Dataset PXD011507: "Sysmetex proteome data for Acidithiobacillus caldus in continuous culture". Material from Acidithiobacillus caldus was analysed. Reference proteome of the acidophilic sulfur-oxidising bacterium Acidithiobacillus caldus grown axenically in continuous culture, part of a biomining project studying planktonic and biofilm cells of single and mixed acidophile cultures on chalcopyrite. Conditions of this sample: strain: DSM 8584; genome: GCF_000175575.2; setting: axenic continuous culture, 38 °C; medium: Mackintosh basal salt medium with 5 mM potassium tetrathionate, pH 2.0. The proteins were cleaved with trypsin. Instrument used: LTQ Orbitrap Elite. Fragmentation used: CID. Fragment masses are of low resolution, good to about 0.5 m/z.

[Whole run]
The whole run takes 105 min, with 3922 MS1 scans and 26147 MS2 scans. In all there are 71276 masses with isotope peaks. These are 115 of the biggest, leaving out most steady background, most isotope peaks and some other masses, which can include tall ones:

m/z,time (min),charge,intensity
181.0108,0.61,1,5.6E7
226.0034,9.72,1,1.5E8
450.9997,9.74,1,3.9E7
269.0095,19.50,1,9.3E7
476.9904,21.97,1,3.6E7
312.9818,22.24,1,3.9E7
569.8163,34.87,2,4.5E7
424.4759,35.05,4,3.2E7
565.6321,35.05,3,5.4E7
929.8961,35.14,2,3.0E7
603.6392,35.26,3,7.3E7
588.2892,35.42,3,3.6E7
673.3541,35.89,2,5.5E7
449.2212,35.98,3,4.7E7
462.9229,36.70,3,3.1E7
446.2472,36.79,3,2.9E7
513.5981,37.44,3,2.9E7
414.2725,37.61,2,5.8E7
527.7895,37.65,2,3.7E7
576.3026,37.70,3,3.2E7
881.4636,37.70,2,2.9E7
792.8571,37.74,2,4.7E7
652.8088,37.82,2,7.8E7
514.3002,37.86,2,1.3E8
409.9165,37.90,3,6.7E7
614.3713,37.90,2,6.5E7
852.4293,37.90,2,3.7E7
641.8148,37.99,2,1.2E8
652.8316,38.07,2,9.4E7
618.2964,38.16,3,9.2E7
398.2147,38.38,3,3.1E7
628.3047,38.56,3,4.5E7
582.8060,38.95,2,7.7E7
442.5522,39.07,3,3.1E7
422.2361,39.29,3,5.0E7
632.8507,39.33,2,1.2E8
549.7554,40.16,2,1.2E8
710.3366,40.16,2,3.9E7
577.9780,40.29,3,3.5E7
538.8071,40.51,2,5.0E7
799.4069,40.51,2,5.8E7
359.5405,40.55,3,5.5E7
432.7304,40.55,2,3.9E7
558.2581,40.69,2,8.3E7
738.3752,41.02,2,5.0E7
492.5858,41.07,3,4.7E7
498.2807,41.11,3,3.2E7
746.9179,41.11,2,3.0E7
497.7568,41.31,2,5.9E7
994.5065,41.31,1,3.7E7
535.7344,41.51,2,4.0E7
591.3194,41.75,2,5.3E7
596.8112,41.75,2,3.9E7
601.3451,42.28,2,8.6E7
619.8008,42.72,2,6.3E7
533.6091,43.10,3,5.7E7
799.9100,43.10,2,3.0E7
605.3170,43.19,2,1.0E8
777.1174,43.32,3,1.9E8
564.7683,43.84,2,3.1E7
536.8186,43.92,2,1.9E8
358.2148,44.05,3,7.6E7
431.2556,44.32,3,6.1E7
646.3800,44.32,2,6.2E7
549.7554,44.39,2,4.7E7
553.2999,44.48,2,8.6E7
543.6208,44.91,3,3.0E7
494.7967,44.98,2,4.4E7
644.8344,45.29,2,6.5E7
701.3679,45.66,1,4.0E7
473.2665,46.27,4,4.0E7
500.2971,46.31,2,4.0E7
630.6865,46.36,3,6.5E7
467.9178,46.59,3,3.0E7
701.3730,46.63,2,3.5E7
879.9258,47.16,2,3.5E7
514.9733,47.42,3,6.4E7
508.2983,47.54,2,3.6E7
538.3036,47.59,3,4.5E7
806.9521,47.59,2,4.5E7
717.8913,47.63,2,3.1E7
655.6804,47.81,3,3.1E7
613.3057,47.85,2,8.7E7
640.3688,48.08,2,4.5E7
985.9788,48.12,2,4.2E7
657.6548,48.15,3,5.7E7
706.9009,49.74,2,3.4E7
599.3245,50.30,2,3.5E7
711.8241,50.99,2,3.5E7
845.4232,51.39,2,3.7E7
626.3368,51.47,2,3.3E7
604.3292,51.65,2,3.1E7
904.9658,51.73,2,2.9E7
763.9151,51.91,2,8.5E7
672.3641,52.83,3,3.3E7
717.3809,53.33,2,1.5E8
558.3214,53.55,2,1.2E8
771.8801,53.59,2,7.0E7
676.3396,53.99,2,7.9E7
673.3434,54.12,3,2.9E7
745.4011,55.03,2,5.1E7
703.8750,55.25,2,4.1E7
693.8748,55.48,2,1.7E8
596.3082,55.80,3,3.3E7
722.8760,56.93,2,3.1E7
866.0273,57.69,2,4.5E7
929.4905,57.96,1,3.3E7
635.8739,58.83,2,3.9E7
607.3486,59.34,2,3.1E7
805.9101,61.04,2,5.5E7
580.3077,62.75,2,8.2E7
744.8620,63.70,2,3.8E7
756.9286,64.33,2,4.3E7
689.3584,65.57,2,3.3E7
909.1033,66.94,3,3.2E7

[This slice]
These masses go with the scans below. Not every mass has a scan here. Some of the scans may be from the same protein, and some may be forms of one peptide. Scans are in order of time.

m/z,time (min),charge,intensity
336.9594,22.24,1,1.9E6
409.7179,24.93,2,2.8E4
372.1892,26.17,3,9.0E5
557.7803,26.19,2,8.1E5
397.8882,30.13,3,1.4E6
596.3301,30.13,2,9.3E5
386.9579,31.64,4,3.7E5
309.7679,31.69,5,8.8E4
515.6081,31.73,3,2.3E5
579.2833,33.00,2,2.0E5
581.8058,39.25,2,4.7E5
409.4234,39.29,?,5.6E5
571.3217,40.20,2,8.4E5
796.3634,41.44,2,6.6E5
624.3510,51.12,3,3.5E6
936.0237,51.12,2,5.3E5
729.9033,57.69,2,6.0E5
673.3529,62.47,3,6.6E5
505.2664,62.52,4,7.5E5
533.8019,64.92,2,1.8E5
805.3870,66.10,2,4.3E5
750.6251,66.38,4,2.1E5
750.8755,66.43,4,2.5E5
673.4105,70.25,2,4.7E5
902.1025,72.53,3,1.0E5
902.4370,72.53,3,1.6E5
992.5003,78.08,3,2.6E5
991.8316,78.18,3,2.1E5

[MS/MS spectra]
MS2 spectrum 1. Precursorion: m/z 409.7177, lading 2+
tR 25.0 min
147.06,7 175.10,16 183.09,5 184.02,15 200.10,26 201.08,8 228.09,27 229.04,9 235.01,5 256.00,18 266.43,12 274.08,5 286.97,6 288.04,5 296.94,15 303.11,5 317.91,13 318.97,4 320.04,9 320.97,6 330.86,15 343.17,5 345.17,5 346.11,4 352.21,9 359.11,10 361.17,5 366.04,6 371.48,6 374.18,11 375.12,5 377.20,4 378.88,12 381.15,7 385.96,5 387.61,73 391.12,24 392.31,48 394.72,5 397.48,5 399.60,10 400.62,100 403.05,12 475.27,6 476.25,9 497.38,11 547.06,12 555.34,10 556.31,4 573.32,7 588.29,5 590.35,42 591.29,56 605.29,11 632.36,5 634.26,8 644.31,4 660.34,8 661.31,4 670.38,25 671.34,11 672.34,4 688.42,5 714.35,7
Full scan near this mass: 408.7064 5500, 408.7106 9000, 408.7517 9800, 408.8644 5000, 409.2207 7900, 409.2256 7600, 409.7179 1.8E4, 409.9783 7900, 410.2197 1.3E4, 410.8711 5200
ID: none found

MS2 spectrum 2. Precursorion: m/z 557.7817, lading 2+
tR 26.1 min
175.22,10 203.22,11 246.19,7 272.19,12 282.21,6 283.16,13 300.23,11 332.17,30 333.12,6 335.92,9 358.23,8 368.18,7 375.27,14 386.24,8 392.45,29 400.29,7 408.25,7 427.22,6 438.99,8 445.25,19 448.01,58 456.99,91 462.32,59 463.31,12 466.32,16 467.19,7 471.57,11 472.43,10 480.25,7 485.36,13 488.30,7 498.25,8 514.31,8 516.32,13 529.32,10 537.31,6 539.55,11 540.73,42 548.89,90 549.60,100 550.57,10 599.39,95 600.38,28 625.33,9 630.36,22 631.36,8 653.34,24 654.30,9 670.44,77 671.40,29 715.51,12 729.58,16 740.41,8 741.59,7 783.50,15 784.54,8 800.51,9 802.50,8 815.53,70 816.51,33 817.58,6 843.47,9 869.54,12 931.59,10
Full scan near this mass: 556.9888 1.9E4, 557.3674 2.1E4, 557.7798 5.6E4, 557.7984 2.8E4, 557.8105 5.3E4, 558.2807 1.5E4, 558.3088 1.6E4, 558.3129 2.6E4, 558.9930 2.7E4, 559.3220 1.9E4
ID: SDELAHSSIR [0.99]
From: Cysteine desulfurase IscS (iscS, A0A1E7YX73)
Assignments:
y1 or a2	175.22
b2	203.22
y5^2	300.23
b3	332.17
y6^2	335.92
y3-NH3	358.23
y3	375.27
y7^2	392.45
b4-H2O	427.22
b4	445.25
y8^2	456.99
y4	462.32
y4 M+1	463.31
a5	488.30
b5-H2O	498.25
y9^2	514.31
b5	516.32
precursor-H2O^2	548.89
y5	599.39
y5 M+1	600.38
a6	625.33
b6	653.34
b6 M+1	654.30
y6	670.44
y6 M+1	671.40
b7	740.41
y7	783.50
y7 M+1	784.54

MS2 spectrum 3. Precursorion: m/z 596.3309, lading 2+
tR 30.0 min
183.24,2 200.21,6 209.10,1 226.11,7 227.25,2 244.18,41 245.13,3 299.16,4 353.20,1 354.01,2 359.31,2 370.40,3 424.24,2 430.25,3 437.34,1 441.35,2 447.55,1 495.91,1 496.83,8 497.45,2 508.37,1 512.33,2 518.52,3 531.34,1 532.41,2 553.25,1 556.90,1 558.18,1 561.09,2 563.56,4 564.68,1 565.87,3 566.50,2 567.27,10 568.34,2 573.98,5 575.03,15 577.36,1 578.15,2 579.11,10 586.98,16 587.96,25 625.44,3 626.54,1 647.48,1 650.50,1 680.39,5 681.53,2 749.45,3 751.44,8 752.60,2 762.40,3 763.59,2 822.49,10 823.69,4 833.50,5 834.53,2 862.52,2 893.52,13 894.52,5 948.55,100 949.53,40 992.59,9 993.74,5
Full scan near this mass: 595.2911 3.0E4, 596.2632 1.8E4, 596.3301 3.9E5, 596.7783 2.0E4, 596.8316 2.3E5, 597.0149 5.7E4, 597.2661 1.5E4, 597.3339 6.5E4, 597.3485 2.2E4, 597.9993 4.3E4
ID: AQVAAAIHADPK [0.99]
From: Cysteine desulfurase IscS (iscS, A0A1E7YX73)
Assignments:
b2	200.21
y2-H2O	226.11
y2	244.18
b3	299.16
y3	359.31
y4	430.25
y10^2	496.83
b6	512.33
y5	567.27
y5 M+1	568.34
b7	625.44
b7 M+1	626.54
y6	680.39
y6 M+1	681.53
y7	751.44
y7 M+1	752.60
b8	762.40
b8 M+1	763.59
y8	822.49
y8 M+1	823.69
b9	833.50
b9 M+1	834.53
y9	893.52
y9 M+1	894.52
b10	948.55
b10 M+1	949.53
y10	992.59
y10 M+1	993.74

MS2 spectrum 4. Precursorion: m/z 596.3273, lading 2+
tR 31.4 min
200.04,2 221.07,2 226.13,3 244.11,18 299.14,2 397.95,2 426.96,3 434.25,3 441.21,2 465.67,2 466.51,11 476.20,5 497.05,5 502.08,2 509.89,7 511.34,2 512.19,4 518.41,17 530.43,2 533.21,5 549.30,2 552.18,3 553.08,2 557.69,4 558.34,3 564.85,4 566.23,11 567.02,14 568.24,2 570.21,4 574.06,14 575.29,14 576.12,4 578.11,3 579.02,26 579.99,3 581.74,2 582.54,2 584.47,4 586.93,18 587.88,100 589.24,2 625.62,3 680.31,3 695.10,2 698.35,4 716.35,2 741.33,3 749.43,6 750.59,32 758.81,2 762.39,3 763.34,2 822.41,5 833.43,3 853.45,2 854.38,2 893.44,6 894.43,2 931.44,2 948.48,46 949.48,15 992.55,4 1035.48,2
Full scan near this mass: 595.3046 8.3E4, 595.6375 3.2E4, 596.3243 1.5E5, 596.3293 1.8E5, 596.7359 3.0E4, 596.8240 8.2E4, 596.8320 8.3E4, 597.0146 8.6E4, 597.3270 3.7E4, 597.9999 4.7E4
Same precursor as scan 3. Shared peaks include scan 3's b8, b9, b10, y2, y6, y8, y9 and y10.
ID: AQVAAAIHADPK [0.90]
From: Cysteine desulfurase IscS (iscS, A0A1E7YX73)
Assignments:
b2	200.04
y2-H2O	226.13
y2	244.11
b3	299.14
b5	441.21
b6	512.19
y6	680.31
b8	762.39
y8	822.41
b9	833.43
y9	893.44
y9 M+1	894.43
b10-NH3	931.44
b10	948.48
b10 M+1	949.48
y10	992.55

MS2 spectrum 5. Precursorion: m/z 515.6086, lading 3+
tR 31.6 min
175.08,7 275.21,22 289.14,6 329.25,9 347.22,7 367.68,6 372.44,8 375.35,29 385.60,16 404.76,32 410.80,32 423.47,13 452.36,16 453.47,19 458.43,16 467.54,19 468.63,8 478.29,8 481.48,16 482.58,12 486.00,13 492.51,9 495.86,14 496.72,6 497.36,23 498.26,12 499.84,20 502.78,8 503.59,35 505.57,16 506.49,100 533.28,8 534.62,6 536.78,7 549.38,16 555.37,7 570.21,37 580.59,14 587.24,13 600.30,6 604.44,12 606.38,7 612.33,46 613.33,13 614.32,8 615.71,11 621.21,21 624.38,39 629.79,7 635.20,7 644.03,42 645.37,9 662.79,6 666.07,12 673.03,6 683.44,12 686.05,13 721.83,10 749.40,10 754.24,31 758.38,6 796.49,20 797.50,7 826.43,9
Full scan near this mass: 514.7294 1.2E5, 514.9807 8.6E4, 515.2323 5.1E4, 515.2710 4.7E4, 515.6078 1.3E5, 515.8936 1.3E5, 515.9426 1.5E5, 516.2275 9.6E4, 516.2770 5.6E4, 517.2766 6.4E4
ID: VRVEAQIHGGGHER [0.99]
From: Cysteine desulfurase IscS (iscS, A0A1E7YX73)
Assignments:
y1	175.08
y7^2	375.35
b8-H2O^2	458.43
b8^2	467.54
y9^2 or b9^2	495.86
y6	612.33
y6 M+1	613.33
b12^2	621.21
y12^2	645.37
b6	683.44
b13^2	686.05
y7	749.40
b7	796.49
b7 M+1	797.50

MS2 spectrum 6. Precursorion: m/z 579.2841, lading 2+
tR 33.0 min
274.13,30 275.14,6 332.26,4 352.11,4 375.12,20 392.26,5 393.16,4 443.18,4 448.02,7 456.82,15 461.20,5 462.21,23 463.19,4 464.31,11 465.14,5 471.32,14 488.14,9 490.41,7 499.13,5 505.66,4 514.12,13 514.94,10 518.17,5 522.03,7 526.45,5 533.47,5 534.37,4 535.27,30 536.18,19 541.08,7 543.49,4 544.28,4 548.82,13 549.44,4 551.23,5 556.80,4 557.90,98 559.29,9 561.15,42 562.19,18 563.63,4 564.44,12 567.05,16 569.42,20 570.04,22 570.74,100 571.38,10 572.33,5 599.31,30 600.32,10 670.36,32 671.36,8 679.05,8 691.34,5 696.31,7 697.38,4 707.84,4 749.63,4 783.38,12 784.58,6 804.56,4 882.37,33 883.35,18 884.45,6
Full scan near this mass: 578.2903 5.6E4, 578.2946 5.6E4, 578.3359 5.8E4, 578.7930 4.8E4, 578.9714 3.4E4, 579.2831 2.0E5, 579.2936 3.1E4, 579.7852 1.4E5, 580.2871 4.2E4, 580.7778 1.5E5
Relative to scan 2, this peptide measures about 43.00 Da heavier. The peaks in common include that scan's y4, y5, y6 and y8^2. Moved by the same mass: that scan's b3 to 375.12, b4 to 488.14, b5 to 559.29, b6 to 696.31.
ID: [Carbamyl]-SDELAHSSIR [0.80]
From: Cysteine desulfurase IscS (iscS, A0A1E7YX73), if the peptide is right
Assignments:
b3	375.12
y8^2	456.82
y4	462.21
y4 M+1	463.19
b4	488.14
b5	559.29
precursor-H2O^2	570.74
y5	599.31
y5 M+1	600.32
y6	670.36
y6 M+1	671.36
b6	696.31
y7 or b7	783.38

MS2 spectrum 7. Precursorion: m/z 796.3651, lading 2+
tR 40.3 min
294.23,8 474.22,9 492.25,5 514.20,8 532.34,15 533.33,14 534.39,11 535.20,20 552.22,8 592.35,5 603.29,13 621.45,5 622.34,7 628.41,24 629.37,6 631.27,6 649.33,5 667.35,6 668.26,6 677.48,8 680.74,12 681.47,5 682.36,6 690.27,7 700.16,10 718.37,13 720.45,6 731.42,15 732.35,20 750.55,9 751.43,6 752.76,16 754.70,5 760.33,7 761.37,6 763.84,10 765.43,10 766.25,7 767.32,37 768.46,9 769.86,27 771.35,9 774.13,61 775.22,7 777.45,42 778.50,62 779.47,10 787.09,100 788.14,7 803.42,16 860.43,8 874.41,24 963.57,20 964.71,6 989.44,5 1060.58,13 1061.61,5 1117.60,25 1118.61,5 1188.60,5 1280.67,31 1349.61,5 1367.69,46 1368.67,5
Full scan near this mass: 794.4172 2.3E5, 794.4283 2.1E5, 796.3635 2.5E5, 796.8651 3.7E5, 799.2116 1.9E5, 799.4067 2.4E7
ID: SHSYGWAAEEAVER [0.99]
From: Cysteine desulfurase IscS (iscS, A0A1E7YX73)
Assignments:
b3-H2O	294.23
y4	474.22
b5-H2O	514.20
b5	532.34
y5	603.29
a6	690.27
b6	718.37
y6	732.35
b7-H2O	771.35
precursor-H2O^2	787.09
y7	803.42
b8	860.43
y8	874.41
b9	989.44
y9	1060.58
y9 M+1	1061.61
y10	1117.60
y11	1280.67
y12-H2O	1349.61
y12	1367.69
y12 M+1	1368.67

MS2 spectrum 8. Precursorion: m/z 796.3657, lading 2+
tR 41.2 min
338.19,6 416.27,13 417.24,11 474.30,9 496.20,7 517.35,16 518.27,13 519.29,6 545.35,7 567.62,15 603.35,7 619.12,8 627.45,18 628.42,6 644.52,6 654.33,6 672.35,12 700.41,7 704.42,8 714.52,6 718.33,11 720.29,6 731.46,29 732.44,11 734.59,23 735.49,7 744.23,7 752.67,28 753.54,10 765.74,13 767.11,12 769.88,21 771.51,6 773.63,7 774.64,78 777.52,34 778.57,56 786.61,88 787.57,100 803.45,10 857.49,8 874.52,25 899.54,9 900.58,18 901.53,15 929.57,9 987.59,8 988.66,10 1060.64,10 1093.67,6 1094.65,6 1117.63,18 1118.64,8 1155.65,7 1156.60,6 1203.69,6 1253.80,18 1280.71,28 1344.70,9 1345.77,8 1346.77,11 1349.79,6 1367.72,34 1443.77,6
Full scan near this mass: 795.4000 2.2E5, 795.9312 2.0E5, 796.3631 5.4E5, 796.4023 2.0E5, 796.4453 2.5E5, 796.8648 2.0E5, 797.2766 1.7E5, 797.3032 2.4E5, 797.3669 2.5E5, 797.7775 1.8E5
Same precursor as scan 7. Recurring here: that scan's y5, y6, y7, y8, y9, y10, y11 and y12.
ID: SHSYGWAAEEAVER [0.99]
From: Cysteine desulfurase IscS (iscS, A0A1E7YX73)
Assignments:
y4	474.30
y5	603.35
b6-H2O	700.41
y6-H2O	714.52
b6	718.33
y6	732.44
b7-H2O	771.51
precursor-H2O^2	787.57
y7	803.45
y8-NH3	857.49
y8	874.52
y9	1060.64
y10	1117.63
y11	1280.71
y12-H2O	1349.79
y12	1367.72

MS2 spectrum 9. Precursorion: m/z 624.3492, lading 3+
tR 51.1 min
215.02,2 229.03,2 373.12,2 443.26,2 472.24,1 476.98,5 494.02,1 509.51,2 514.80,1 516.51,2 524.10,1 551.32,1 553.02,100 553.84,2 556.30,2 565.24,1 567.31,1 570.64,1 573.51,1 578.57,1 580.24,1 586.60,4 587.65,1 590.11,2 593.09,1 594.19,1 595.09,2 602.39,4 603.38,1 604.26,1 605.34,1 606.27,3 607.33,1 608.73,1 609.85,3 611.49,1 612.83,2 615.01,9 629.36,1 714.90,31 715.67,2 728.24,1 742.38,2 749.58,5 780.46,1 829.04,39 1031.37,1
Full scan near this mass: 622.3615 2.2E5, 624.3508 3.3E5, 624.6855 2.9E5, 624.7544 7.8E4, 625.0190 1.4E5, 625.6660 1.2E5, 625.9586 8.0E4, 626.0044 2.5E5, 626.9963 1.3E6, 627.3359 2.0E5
ID: ITPMPGAPQHVLGVANIR [0.90]
From: Chemotaxis protein CheV (BAE27_04890, A0A1E7YNW0)
Assignments:
y14^3	476.98
y16^3	553.02
y17^3	586.60
y11^2	602.39
y14^2	714.90
y16^2	829.04

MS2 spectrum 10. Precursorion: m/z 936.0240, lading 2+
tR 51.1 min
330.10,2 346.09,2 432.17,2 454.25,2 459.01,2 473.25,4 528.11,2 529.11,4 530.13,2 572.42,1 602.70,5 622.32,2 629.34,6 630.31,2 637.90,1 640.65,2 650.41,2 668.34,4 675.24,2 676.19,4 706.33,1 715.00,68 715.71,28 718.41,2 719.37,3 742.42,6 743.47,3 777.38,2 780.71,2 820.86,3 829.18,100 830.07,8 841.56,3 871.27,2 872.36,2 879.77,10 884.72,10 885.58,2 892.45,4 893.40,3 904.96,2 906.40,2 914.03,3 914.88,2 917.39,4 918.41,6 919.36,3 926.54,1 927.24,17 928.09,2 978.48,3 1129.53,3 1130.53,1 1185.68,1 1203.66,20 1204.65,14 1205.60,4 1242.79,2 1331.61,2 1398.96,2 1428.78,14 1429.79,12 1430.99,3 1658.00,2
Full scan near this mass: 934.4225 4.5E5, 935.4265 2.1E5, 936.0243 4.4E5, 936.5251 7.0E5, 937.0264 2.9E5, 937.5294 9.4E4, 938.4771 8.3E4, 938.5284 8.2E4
ID: ITPMPGAPQHVLGVANIR [0.99]
From: Chemotaxis protein CheV (BAE27_04890, A0A1E7YNW0)
Assignments:
y4	473.25
y6	629.34
y6 M+1	630.31
b7	668.34
y14^2	715.00
y7	742.42
y7 M+1	743.47
y16^2	829.18
y8	841.56
y17^2	879.77
b9	893.40
precursor-H2O^2	927.24
y9	978.48
b11	1129.53
b11 M+1	1130.53
y11	1203.66
y11 M+1	1204.65
y13	1331.61
y14	1428.78
y14 M+1	1429.79

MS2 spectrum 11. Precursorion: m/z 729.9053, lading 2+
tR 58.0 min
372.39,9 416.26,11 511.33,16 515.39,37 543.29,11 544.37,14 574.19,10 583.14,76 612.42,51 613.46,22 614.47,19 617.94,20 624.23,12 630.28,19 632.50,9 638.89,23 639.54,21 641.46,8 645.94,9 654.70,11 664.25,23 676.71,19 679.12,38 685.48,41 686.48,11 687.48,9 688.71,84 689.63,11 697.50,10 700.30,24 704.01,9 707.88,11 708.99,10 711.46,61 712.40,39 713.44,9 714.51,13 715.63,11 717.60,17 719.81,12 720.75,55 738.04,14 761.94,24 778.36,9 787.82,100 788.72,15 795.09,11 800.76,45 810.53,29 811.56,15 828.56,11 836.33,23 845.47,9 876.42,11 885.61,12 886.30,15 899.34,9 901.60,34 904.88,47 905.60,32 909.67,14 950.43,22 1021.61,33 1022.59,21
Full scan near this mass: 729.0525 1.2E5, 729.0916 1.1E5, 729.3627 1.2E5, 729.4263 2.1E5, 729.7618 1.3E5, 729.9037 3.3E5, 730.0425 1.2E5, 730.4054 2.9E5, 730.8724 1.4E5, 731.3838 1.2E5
ID: [Gln->pyro-Glu]-QLFGETDAVVLRK [0.99]
From: Triosephosphate isomerase (tpiA, A0A1E7YRF3)
Assignments:
b3	372.39
y3	416.26
y4	515.39
y10^2	544.37
y11^2	617.94
y6	685.48
y6 M+1	686.48
precursor-H2O^2	720.75
y7	800.76
b8	845.47
y8	901.60

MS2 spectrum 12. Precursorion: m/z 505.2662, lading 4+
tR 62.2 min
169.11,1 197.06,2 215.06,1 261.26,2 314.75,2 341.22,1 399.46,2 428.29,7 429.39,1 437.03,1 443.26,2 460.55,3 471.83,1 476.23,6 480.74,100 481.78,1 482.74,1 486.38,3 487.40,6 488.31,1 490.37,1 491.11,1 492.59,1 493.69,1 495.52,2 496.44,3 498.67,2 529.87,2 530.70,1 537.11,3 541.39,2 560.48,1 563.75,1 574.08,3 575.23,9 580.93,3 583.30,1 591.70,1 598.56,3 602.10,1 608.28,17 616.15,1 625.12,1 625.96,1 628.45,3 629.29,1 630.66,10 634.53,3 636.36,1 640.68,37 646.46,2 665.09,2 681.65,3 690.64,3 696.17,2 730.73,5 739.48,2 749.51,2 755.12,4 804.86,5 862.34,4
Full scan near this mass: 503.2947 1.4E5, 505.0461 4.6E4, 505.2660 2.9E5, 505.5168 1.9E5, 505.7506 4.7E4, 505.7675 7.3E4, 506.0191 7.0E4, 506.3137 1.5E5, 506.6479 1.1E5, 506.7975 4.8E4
ID: VPVDVEAIHADLMSLSGHK [0.99]
From: Cysteine desulfurase IscS (iscS, A0A1E7YX73)
Assignments:
y6^2	314.75
y4	428.29
y4 M+1	429.39
b9^2	480.74
b11^2	574.08
y16^3	575.23
y11^2	598.56
y17^3	608.28
y6	628.45
y6 M+1	629.29
b12^2	630.66
y18^3	640.68
y13^2	690.64
y14^2	755.12

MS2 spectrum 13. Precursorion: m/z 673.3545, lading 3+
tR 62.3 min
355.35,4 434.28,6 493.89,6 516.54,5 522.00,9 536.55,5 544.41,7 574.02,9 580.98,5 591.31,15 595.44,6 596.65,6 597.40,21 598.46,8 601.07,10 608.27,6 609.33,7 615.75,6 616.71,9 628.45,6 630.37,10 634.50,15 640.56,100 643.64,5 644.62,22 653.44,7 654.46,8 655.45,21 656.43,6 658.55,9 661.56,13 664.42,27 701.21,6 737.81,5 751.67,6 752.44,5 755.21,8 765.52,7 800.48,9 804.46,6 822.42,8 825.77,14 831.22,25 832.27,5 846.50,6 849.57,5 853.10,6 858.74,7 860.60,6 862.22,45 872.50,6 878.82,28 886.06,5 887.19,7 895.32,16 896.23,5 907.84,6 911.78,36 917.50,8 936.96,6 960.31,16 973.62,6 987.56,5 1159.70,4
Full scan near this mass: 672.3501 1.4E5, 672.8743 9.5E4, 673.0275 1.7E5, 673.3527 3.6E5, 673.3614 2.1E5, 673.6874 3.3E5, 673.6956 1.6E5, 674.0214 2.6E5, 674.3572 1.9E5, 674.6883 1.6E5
The same neutral mass as scan 12, at another charge and at about the same time. The peaks in common include that scan's b11^2, b12^2, y6, y14^2 and y18^3.
ID: VPVDVEAIHADLMSLSGHK [0.99]
From: Cysteine desulfurase IscS (iscS, A0A1E7YX73)
Assignments:
b11^2	574.02
y6	628.45
b12^2	630.37
y18^3	640.56
y14^2	755.21
y15^2	804.46
y16^2	862.22
y8	872.50
y17^2	911.78
y18^2 or b9	960.31
y9	987.56

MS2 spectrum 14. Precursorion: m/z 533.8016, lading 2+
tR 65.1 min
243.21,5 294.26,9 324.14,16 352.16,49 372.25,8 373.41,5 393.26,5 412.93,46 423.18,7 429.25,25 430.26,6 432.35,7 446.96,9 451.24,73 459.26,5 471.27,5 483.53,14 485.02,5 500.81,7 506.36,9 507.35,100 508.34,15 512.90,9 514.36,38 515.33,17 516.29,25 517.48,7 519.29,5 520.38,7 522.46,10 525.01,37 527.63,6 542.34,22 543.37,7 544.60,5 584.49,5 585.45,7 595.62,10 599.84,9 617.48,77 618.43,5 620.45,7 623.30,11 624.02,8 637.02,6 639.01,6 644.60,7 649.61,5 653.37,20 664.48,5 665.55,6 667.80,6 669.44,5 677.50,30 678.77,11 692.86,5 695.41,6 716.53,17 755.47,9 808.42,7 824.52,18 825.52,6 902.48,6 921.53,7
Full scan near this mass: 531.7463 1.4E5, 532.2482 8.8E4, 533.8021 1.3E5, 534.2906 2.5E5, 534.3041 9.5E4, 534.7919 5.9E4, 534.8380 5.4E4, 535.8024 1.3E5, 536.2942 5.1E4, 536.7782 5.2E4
ID: ELFGINVFK [0.90] or EIFGINVFK [0.05]
Leucine and isoleucine cannot be told apart here.
From: Chemotaxis protein CheV (BAE27_04890, A0A1E7YNW0)
Assignments, taking the likeliest candidate:
b2	243.21
y2	294.26
b3-H2O	372.25
y3	393.26
y7^2	412.93
b4-H2O	429.25
b4-H2O M+1	430.26
y4	507.35
y4 M+1	508.34
precursor-H2O^2	525.01
b5-H2O	542.34
b5-H2O M+1	543.37
y5	620.45
y6	677.50
b7-H2O	755.47
y7	824.52
y7 M+1	825.52
b8-H2O	902.48

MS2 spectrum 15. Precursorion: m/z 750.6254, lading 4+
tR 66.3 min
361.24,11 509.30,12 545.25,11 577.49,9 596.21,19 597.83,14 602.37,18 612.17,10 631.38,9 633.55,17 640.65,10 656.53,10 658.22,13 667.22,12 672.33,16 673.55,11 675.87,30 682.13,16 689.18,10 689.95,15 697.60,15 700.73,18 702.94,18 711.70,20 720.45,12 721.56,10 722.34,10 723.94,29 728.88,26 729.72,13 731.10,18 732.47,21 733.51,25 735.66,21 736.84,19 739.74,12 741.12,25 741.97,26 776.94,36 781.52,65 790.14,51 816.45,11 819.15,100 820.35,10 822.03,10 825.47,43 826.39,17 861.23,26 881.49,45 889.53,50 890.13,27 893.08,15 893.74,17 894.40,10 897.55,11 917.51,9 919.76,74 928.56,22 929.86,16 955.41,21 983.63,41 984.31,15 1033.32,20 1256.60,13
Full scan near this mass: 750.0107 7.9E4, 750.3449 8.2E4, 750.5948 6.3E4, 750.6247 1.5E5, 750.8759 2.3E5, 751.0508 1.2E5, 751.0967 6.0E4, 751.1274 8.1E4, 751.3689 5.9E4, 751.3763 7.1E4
ID: SGTLPTHQIVGMGAAAELAVQSMESDSRR [0.90]
From: Cysteine desulfurase IscS (iscS, A0A1E7YX73)
Assignments:
y10^2	597.83
y11^2	633.55
b14^2	675.87
y12^2	689.95
b15^2	711.70
y14^2	790.14
y15^2	825.47
y16^2	861.23
y25^3	881.49
y17^2	889.53
b9-H2O	917.51
y18^2	955.41
y19^2	983.63
y20^2	1033.32

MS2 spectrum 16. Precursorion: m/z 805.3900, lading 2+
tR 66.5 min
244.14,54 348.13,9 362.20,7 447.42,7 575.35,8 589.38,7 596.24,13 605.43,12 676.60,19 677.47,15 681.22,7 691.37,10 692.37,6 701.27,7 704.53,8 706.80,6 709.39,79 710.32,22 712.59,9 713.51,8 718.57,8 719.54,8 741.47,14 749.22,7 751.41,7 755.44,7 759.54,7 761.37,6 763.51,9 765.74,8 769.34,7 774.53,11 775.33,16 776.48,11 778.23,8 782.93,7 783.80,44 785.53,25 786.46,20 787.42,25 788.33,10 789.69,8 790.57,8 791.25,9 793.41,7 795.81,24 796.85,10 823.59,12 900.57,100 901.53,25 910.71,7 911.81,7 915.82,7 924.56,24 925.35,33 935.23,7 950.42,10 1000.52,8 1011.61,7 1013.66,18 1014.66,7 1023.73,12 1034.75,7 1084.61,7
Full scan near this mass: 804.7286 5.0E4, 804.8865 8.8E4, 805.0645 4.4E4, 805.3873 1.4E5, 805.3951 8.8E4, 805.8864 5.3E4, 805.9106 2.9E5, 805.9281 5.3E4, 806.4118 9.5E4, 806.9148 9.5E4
ID: unknown

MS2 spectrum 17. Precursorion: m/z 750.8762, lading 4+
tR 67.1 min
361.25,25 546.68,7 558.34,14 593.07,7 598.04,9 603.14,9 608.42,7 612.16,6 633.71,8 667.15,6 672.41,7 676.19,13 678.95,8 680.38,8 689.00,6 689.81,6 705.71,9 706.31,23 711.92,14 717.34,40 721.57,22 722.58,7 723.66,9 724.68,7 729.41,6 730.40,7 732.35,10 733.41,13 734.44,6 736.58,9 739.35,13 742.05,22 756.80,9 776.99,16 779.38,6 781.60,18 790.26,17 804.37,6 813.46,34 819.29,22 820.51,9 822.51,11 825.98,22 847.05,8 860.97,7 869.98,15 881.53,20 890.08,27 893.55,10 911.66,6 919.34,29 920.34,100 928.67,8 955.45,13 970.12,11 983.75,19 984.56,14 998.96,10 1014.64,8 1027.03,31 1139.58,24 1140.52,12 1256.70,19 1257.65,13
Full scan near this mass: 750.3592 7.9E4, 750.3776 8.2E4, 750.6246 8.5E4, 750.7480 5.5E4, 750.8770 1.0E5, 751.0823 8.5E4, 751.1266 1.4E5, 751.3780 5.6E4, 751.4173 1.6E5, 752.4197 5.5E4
ID: SGTLPTHQIVGMGAAAELAVQ[Deamidated]SMESDSRR [0.20] or SGTLPTHQIVGMGAAAELAVQSMESDSRR picked at isotope +1 [0.15]
From: Cysteine desulfurase IscS (iscS, A0A1E7YX73), if the peptide is right
Assignments, taking the likeliest candidate:
y11^2	633.71
y6-NH3	732.35
y14^2	790.26
b8-H2O	804.37
b8	822.51
y15^2	825.98
y17^2	890.08
y26^3	919.34
y18^2	955.45

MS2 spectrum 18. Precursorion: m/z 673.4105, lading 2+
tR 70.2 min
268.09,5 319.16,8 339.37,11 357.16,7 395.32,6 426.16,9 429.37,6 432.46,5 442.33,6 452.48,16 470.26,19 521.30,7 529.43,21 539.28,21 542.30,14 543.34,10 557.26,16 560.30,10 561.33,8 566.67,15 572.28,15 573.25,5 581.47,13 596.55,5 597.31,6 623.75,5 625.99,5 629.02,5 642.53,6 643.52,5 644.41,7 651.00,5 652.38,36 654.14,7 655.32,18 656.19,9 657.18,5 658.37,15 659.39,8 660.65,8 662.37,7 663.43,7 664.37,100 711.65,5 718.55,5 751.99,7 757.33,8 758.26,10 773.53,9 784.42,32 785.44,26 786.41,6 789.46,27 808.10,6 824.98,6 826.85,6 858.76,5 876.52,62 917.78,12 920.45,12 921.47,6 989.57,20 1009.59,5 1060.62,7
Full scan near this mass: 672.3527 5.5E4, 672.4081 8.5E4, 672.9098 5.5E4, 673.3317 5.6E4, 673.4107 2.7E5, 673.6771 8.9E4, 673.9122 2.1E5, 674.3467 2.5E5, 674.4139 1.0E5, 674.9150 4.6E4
ID: ALTALSLPFIATK [0.99]
From: Chemotaxis protein CheV (BAE27_04890, A0A1E7YNW0)
Assignments:
b3-H2O	268.09
y3	319.16
b4	357.16
y7^2	395.32
a5	442.33
b5	470.26
b6-H2O	539.28
b6	557.26
y11-H2O^2	572.28
y11^2	581.47
b7-H2O	652.38
y6-H2O	658.37
precursor-H2O^2	664.37
y7	789.46
y8	876.52
y9	989.57
b10-H2O	1009.59
y10	1060.62

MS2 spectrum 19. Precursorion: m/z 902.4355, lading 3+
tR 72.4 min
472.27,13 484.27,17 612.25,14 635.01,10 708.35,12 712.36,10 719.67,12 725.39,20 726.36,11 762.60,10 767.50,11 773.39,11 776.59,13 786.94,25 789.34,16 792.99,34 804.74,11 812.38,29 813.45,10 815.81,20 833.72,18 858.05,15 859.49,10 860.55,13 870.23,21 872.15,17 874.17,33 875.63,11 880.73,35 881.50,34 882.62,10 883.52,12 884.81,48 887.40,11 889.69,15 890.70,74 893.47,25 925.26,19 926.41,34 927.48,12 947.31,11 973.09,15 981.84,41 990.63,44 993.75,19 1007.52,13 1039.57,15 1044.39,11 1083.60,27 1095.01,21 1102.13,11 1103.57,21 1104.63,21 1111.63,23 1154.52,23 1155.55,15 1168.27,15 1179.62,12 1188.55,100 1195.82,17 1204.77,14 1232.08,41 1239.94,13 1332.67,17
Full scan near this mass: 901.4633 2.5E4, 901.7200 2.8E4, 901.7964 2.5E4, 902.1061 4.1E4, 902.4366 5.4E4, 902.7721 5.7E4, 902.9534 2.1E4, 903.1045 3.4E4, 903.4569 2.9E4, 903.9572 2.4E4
ID: ELSPLWEMHQ[Deamidated]EGIDLNSIQWAAH [0.80] or ELSPLWEMHQEGIDLN[Deamidated]SIQWAAH [0.10]
The site of the modification is ambiguous.
From: Cysteine desulfurase IscS (iscS, A0A1E7YX73)
Assignments, taking the likeliest candidate:
y4	484.27
y5	612.25
b6-H2O or y6-NH3	708.35
b12^2	719.67
y6	725.39
b13-H2O^2	767.50
b13^2	776.59
y20^3	792.99
y7	812.38
y7 M+1	813.45
b14^2	833.72
y15^2	860.55
b15^2	890.70
y8	926.41
y8 M+1	927.48
b16^2	947.31
y17^2	990.63
y9	1039.57
y18^2	1083.60
b19^2	1111.63
y10	1154.52
y10 M+1	1155.55
y20^2	1188.55
b20^2	1204.77
y21^2	1232.08
b21^2	1239.94

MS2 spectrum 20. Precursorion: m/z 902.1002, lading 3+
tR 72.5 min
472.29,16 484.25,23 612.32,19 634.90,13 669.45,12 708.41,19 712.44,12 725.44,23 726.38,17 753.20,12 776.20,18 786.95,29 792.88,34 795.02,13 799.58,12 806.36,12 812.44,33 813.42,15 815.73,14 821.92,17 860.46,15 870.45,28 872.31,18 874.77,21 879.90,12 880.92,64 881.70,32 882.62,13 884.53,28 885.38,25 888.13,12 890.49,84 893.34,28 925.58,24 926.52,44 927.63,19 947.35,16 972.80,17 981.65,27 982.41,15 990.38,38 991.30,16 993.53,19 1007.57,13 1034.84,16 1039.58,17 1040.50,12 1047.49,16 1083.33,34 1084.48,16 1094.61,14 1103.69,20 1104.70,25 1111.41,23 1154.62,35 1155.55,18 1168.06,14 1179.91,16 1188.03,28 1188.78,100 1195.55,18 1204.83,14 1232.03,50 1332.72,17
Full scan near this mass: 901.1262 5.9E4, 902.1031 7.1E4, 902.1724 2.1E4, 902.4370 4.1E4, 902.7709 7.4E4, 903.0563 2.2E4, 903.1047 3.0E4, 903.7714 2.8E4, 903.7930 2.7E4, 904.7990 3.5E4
ID: ELSPLWEMHQEGIDLNSIQWAAH [0.99]
From: Cysteine desulfurase IscS (iscS, A0A1E7YX73)
Assignments:
y4	484.25
y5	612.32
b6-H2O or y6-NH3	708.41
y6	725.44
b13^2	776.20
y7	812.44
y7 M+1	813.42
b15-H2O^2	880.92
y16^2	925.58
y8	926.52
y8 M+1	927.63
b16^2	947.35
b17^2 or y17^2	990.38
y9	1039.58
y9 M+1	1040.50
y18^2	1083.33
b19^2	1111.41
y10	1154.62
y10 M+1	1155.55
y20^2	1188.03
y21^2	1232.03

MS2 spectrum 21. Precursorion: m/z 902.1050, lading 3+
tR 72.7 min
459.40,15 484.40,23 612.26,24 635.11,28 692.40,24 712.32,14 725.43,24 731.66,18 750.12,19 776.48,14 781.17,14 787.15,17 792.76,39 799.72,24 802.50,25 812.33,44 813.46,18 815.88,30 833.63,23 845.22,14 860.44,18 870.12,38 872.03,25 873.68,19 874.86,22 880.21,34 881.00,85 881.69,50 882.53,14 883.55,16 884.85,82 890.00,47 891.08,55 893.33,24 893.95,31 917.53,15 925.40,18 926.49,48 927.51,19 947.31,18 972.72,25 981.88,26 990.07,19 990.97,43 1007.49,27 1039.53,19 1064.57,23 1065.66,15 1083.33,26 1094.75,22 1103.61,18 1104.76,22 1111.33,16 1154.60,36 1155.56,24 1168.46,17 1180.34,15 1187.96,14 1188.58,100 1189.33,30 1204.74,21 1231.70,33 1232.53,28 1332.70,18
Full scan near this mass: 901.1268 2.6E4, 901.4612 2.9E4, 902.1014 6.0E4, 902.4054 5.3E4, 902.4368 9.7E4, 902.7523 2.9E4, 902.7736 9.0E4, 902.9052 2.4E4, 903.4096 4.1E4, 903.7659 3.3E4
Same precursor as scan 20 and at about the same time. The peaks in common include that scan's y7, y8, y9, y10, y16^2, y18^2, y20^2 and y21^2.
ID: ELSPLWEMHQEGIDLNSIQWAAH [0.99]
From: Cysteine desulfurase IscS (iscS, A0A1E7YX73)
Assignments:
y4	484.40
y5	612.26
y6	725.43
y20^3	792.76
y7	812.33
y7 M+1	813.46
b14^2	833.63
b15-H2O^2	881.00
b15^2	890.00
y16^2	925.40
y8	926.49
y8 M+1	927.51
b16^2	947.31
y17^2	990.07
y9	1039.53
y18^2	1083.33
b19^2	1111.33
y10	1154.60
y10 M+1	1155.56
y20^2	1187.96
y21^2	1231.70

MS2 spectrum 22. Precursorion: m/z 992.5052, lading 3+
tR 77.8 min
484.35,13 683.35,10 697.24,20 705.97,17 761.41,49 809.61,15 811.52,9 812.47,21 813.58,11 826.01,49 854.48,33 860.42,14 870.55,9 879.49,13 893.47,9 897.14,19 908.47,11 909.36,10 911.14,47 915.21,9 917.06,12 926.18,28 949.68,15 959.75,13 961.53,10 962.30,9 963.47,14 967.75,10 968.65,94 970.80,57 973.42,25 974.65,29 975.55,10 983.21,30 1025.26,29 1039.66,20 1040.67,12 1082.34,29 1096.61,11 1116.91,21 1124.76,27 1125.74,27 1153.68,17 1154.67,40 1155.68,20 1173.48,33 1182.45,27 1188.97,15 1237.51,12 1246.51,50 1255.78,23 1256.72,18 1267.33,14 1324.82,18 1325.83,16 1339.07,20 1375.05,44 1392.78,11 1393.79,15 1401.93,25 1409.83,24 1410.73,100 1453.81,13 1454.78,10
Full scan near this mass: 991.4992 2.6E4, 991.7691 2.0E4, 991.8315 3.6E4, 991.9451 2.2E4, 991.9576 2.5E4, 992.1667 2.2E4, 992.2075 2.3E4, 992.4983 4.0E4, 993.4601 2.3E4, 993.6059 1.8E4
ID: LRELSPLWEMHQ[Deamidated]EGIDLNSIQWAAH picked at isotope +1 [0.90]
From: Cysteine desulfurase IscS (iscS, A0A1E7YX73)
Assignments:
y4	484.35
b11^2	697.24
b12^2	761.41
b7	809.61
y7	812.47
y7 M+1	813.58
b13^2	826.01
b14^2	854.48
y15^2	860.42
b15^2	911.14
y16-H2O^2 or b23^3	917.06
y16^2	926.18
b16-H2O^2	959.75
b16^2	968.65
b17^2	1025.26
y9	1039.66
y9 M+1	1040.67
b18^2	1082.34
b9	1124.76
b19^2	1125.74
y10	1154.67
y10 M+1	1155.68
b20^2	1182.45
y20^2	1188.97
b21^2	1246.51
b10	1255.78
b10 M+1	1256.72
y12	1324.82
y12 M+1	1325.83
b23^2	1375.05
b11	1392.78
y13	1453.81
y13 M+1	1454.78

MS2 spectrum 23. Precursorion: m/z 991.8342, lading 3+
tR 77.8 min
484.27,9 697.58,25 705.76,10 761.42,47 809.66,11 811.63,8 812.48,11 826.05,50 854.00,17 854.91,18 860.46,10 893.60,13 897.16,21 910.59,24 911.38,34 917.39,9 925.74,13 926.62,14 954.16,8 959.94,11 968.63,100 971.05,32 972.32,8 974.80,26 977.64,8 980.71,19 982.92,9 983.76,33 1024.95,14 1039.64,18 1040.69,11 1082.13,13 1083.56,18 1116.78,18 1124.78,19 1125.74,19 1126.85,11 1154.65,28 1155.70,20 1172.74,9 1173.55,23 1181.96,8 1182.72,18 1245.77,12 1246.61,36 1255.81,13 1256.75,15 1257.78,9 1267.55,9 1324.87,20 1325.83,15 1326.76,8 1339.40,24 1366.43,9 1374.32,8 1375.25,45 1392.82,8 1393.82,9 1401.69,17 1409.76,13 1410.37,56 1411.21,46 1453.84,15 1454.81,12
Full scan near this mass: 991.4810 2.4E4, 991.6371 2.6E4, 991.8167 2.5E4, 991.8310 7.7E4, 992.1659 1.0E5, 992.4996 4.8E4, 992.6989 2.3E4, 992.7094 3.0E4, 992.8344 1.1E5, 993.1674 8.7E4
Relative to scan 21, this peptide measures about 269.19 Da heavier. Shared peaks include that scan's y4, y7, y8, y9, y10 and y16^2. Shifted by that mass, divided by the ion's charge: that scan's b15^2 to 1024.95 (b17^2 here), b19^2 to 1245.77 (b21^2 here).
ID: LRELSPLWEMHQEGIDLNSIQWAAH [0.99]
From: Cysteine desulfurase IscS (iscS, A0A1E7YX73)
Assignments:
y4	484.27
b7	809.66
y7	812.48
b14^2	854.00
b15^2	910.59
y16^2	925.74
y8	926.62
y24^3	954.16
b8-H2O	977.64
b17^2	1024.95
y9	1039.64
y9 M+1	1040.69
b9	1124.78
y10	1154.65
y10 M+1	1155.70
b20-H2O^2	1172.74
b20^2	1181.96
b21^2	1245.77
b10	1255.81
y12	1324.87
y12 M+1	1325.83
b23^2	1374.32
b11	1392.82
b24^2	1409.76
y13	1453.84
y13 M+1	1454.81

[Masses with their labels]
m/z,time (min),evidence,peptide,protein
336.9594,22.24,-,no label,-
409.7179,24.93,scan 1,no label,-
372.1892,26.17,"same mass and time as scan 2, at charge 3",SDELAHSSIR,iscS
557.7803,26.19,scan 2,SDELAHSSIR,iscS
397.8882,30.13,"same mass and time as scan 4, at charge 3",AQVAAAIHADPK,iscS
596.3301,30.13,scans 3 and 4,AQVAAAIHADPK,iscS
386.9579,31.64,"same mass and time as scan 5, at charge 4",VRVEAQIHGGGHER,iscS
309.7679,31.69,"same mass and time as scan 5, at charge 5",VRVEAQIHGGGHER,iscS
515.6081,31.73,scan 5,VRVEAQIHGGGHER,iscS
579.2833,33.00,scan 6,[Carbamyl]-SDELAHSSIR (uncertain),"iscS, if the peptide is right"
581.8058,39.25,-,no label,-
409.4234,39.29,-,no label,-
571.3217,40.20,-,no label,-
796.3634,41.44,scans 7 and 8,SHSYGWAAEEAVER,iscS
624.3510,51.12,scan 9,ITPMPGAPQHVLGVANIR,Chemotaxis protein CheV (A0A1E7YNW0)
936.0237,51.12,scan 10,ITPMPGAPQHVLGVANIR,Chemotaxis protein CheV (A0A1E7YNW0)
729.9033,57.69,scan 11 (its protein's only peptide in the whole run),[Gln->pyro-Glu]-QLFGETDAVVLRK,tpiA (rests on one peptide)
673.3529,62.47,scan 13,VPVDVEAIHADLMSLSGHK,iscS
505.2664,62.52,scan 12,VPVDVEAIHADLMSLSGHK,iscS
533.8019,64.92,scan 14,ELFGINVFK,Chemotaxis protein CheV (A0A1E7YNW0)
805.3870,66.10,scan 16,no label,-
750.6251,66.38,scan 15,SGTLPTHQIVGMGAAAELAVQSMESDSRR,iscS
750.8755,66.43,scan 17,SGTLPTHQIVGMGAAAELAVQ[Deamidated]SMESDSRR (only a guess),"iscS, if the peptide is right"
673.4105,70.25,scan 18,ALTALSLPFIATK,Chemotaxis protein CheV (A0A1E7YNW0)
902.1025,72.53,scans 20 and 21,ELSPLWEMHQEGIDLNSIQWAAH,iscS
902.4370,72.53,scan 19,ELSPLWEMHQ[Deamidated]EGIDLNSIQWAAH (site uncertain),iscS
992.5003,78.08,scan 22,LRELSPLWEMHQ[Deamidated]EGIDLNSIQWAAH picked at isotope +1,iscS
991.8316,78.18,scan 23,LRELSPLWEMHQEGIDLNSIQWAAH,iscS

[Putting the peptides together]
- Scans 2, 3, 4, 5, 7, 8, 12, 13, 15, 19, 20, 21, 22 and 23: 8 peptides of Cysteine desulfurase IscS (iscS, A0A1E7YX73). These scans cover residues 57-70, 73-84, 205-223, 241-254, 258-286, 363-372 and 398-422 of its 422 residues. Scans 6 and 17 may belong here too.
- Scans 9, 10, 14 and 18: 3 peptides of Chemotaxis protein CheV (BAE27_04890, A0A1E7YNW0). These scans cover residues 37-45, 55-72 and 204-216 of its 317 residues.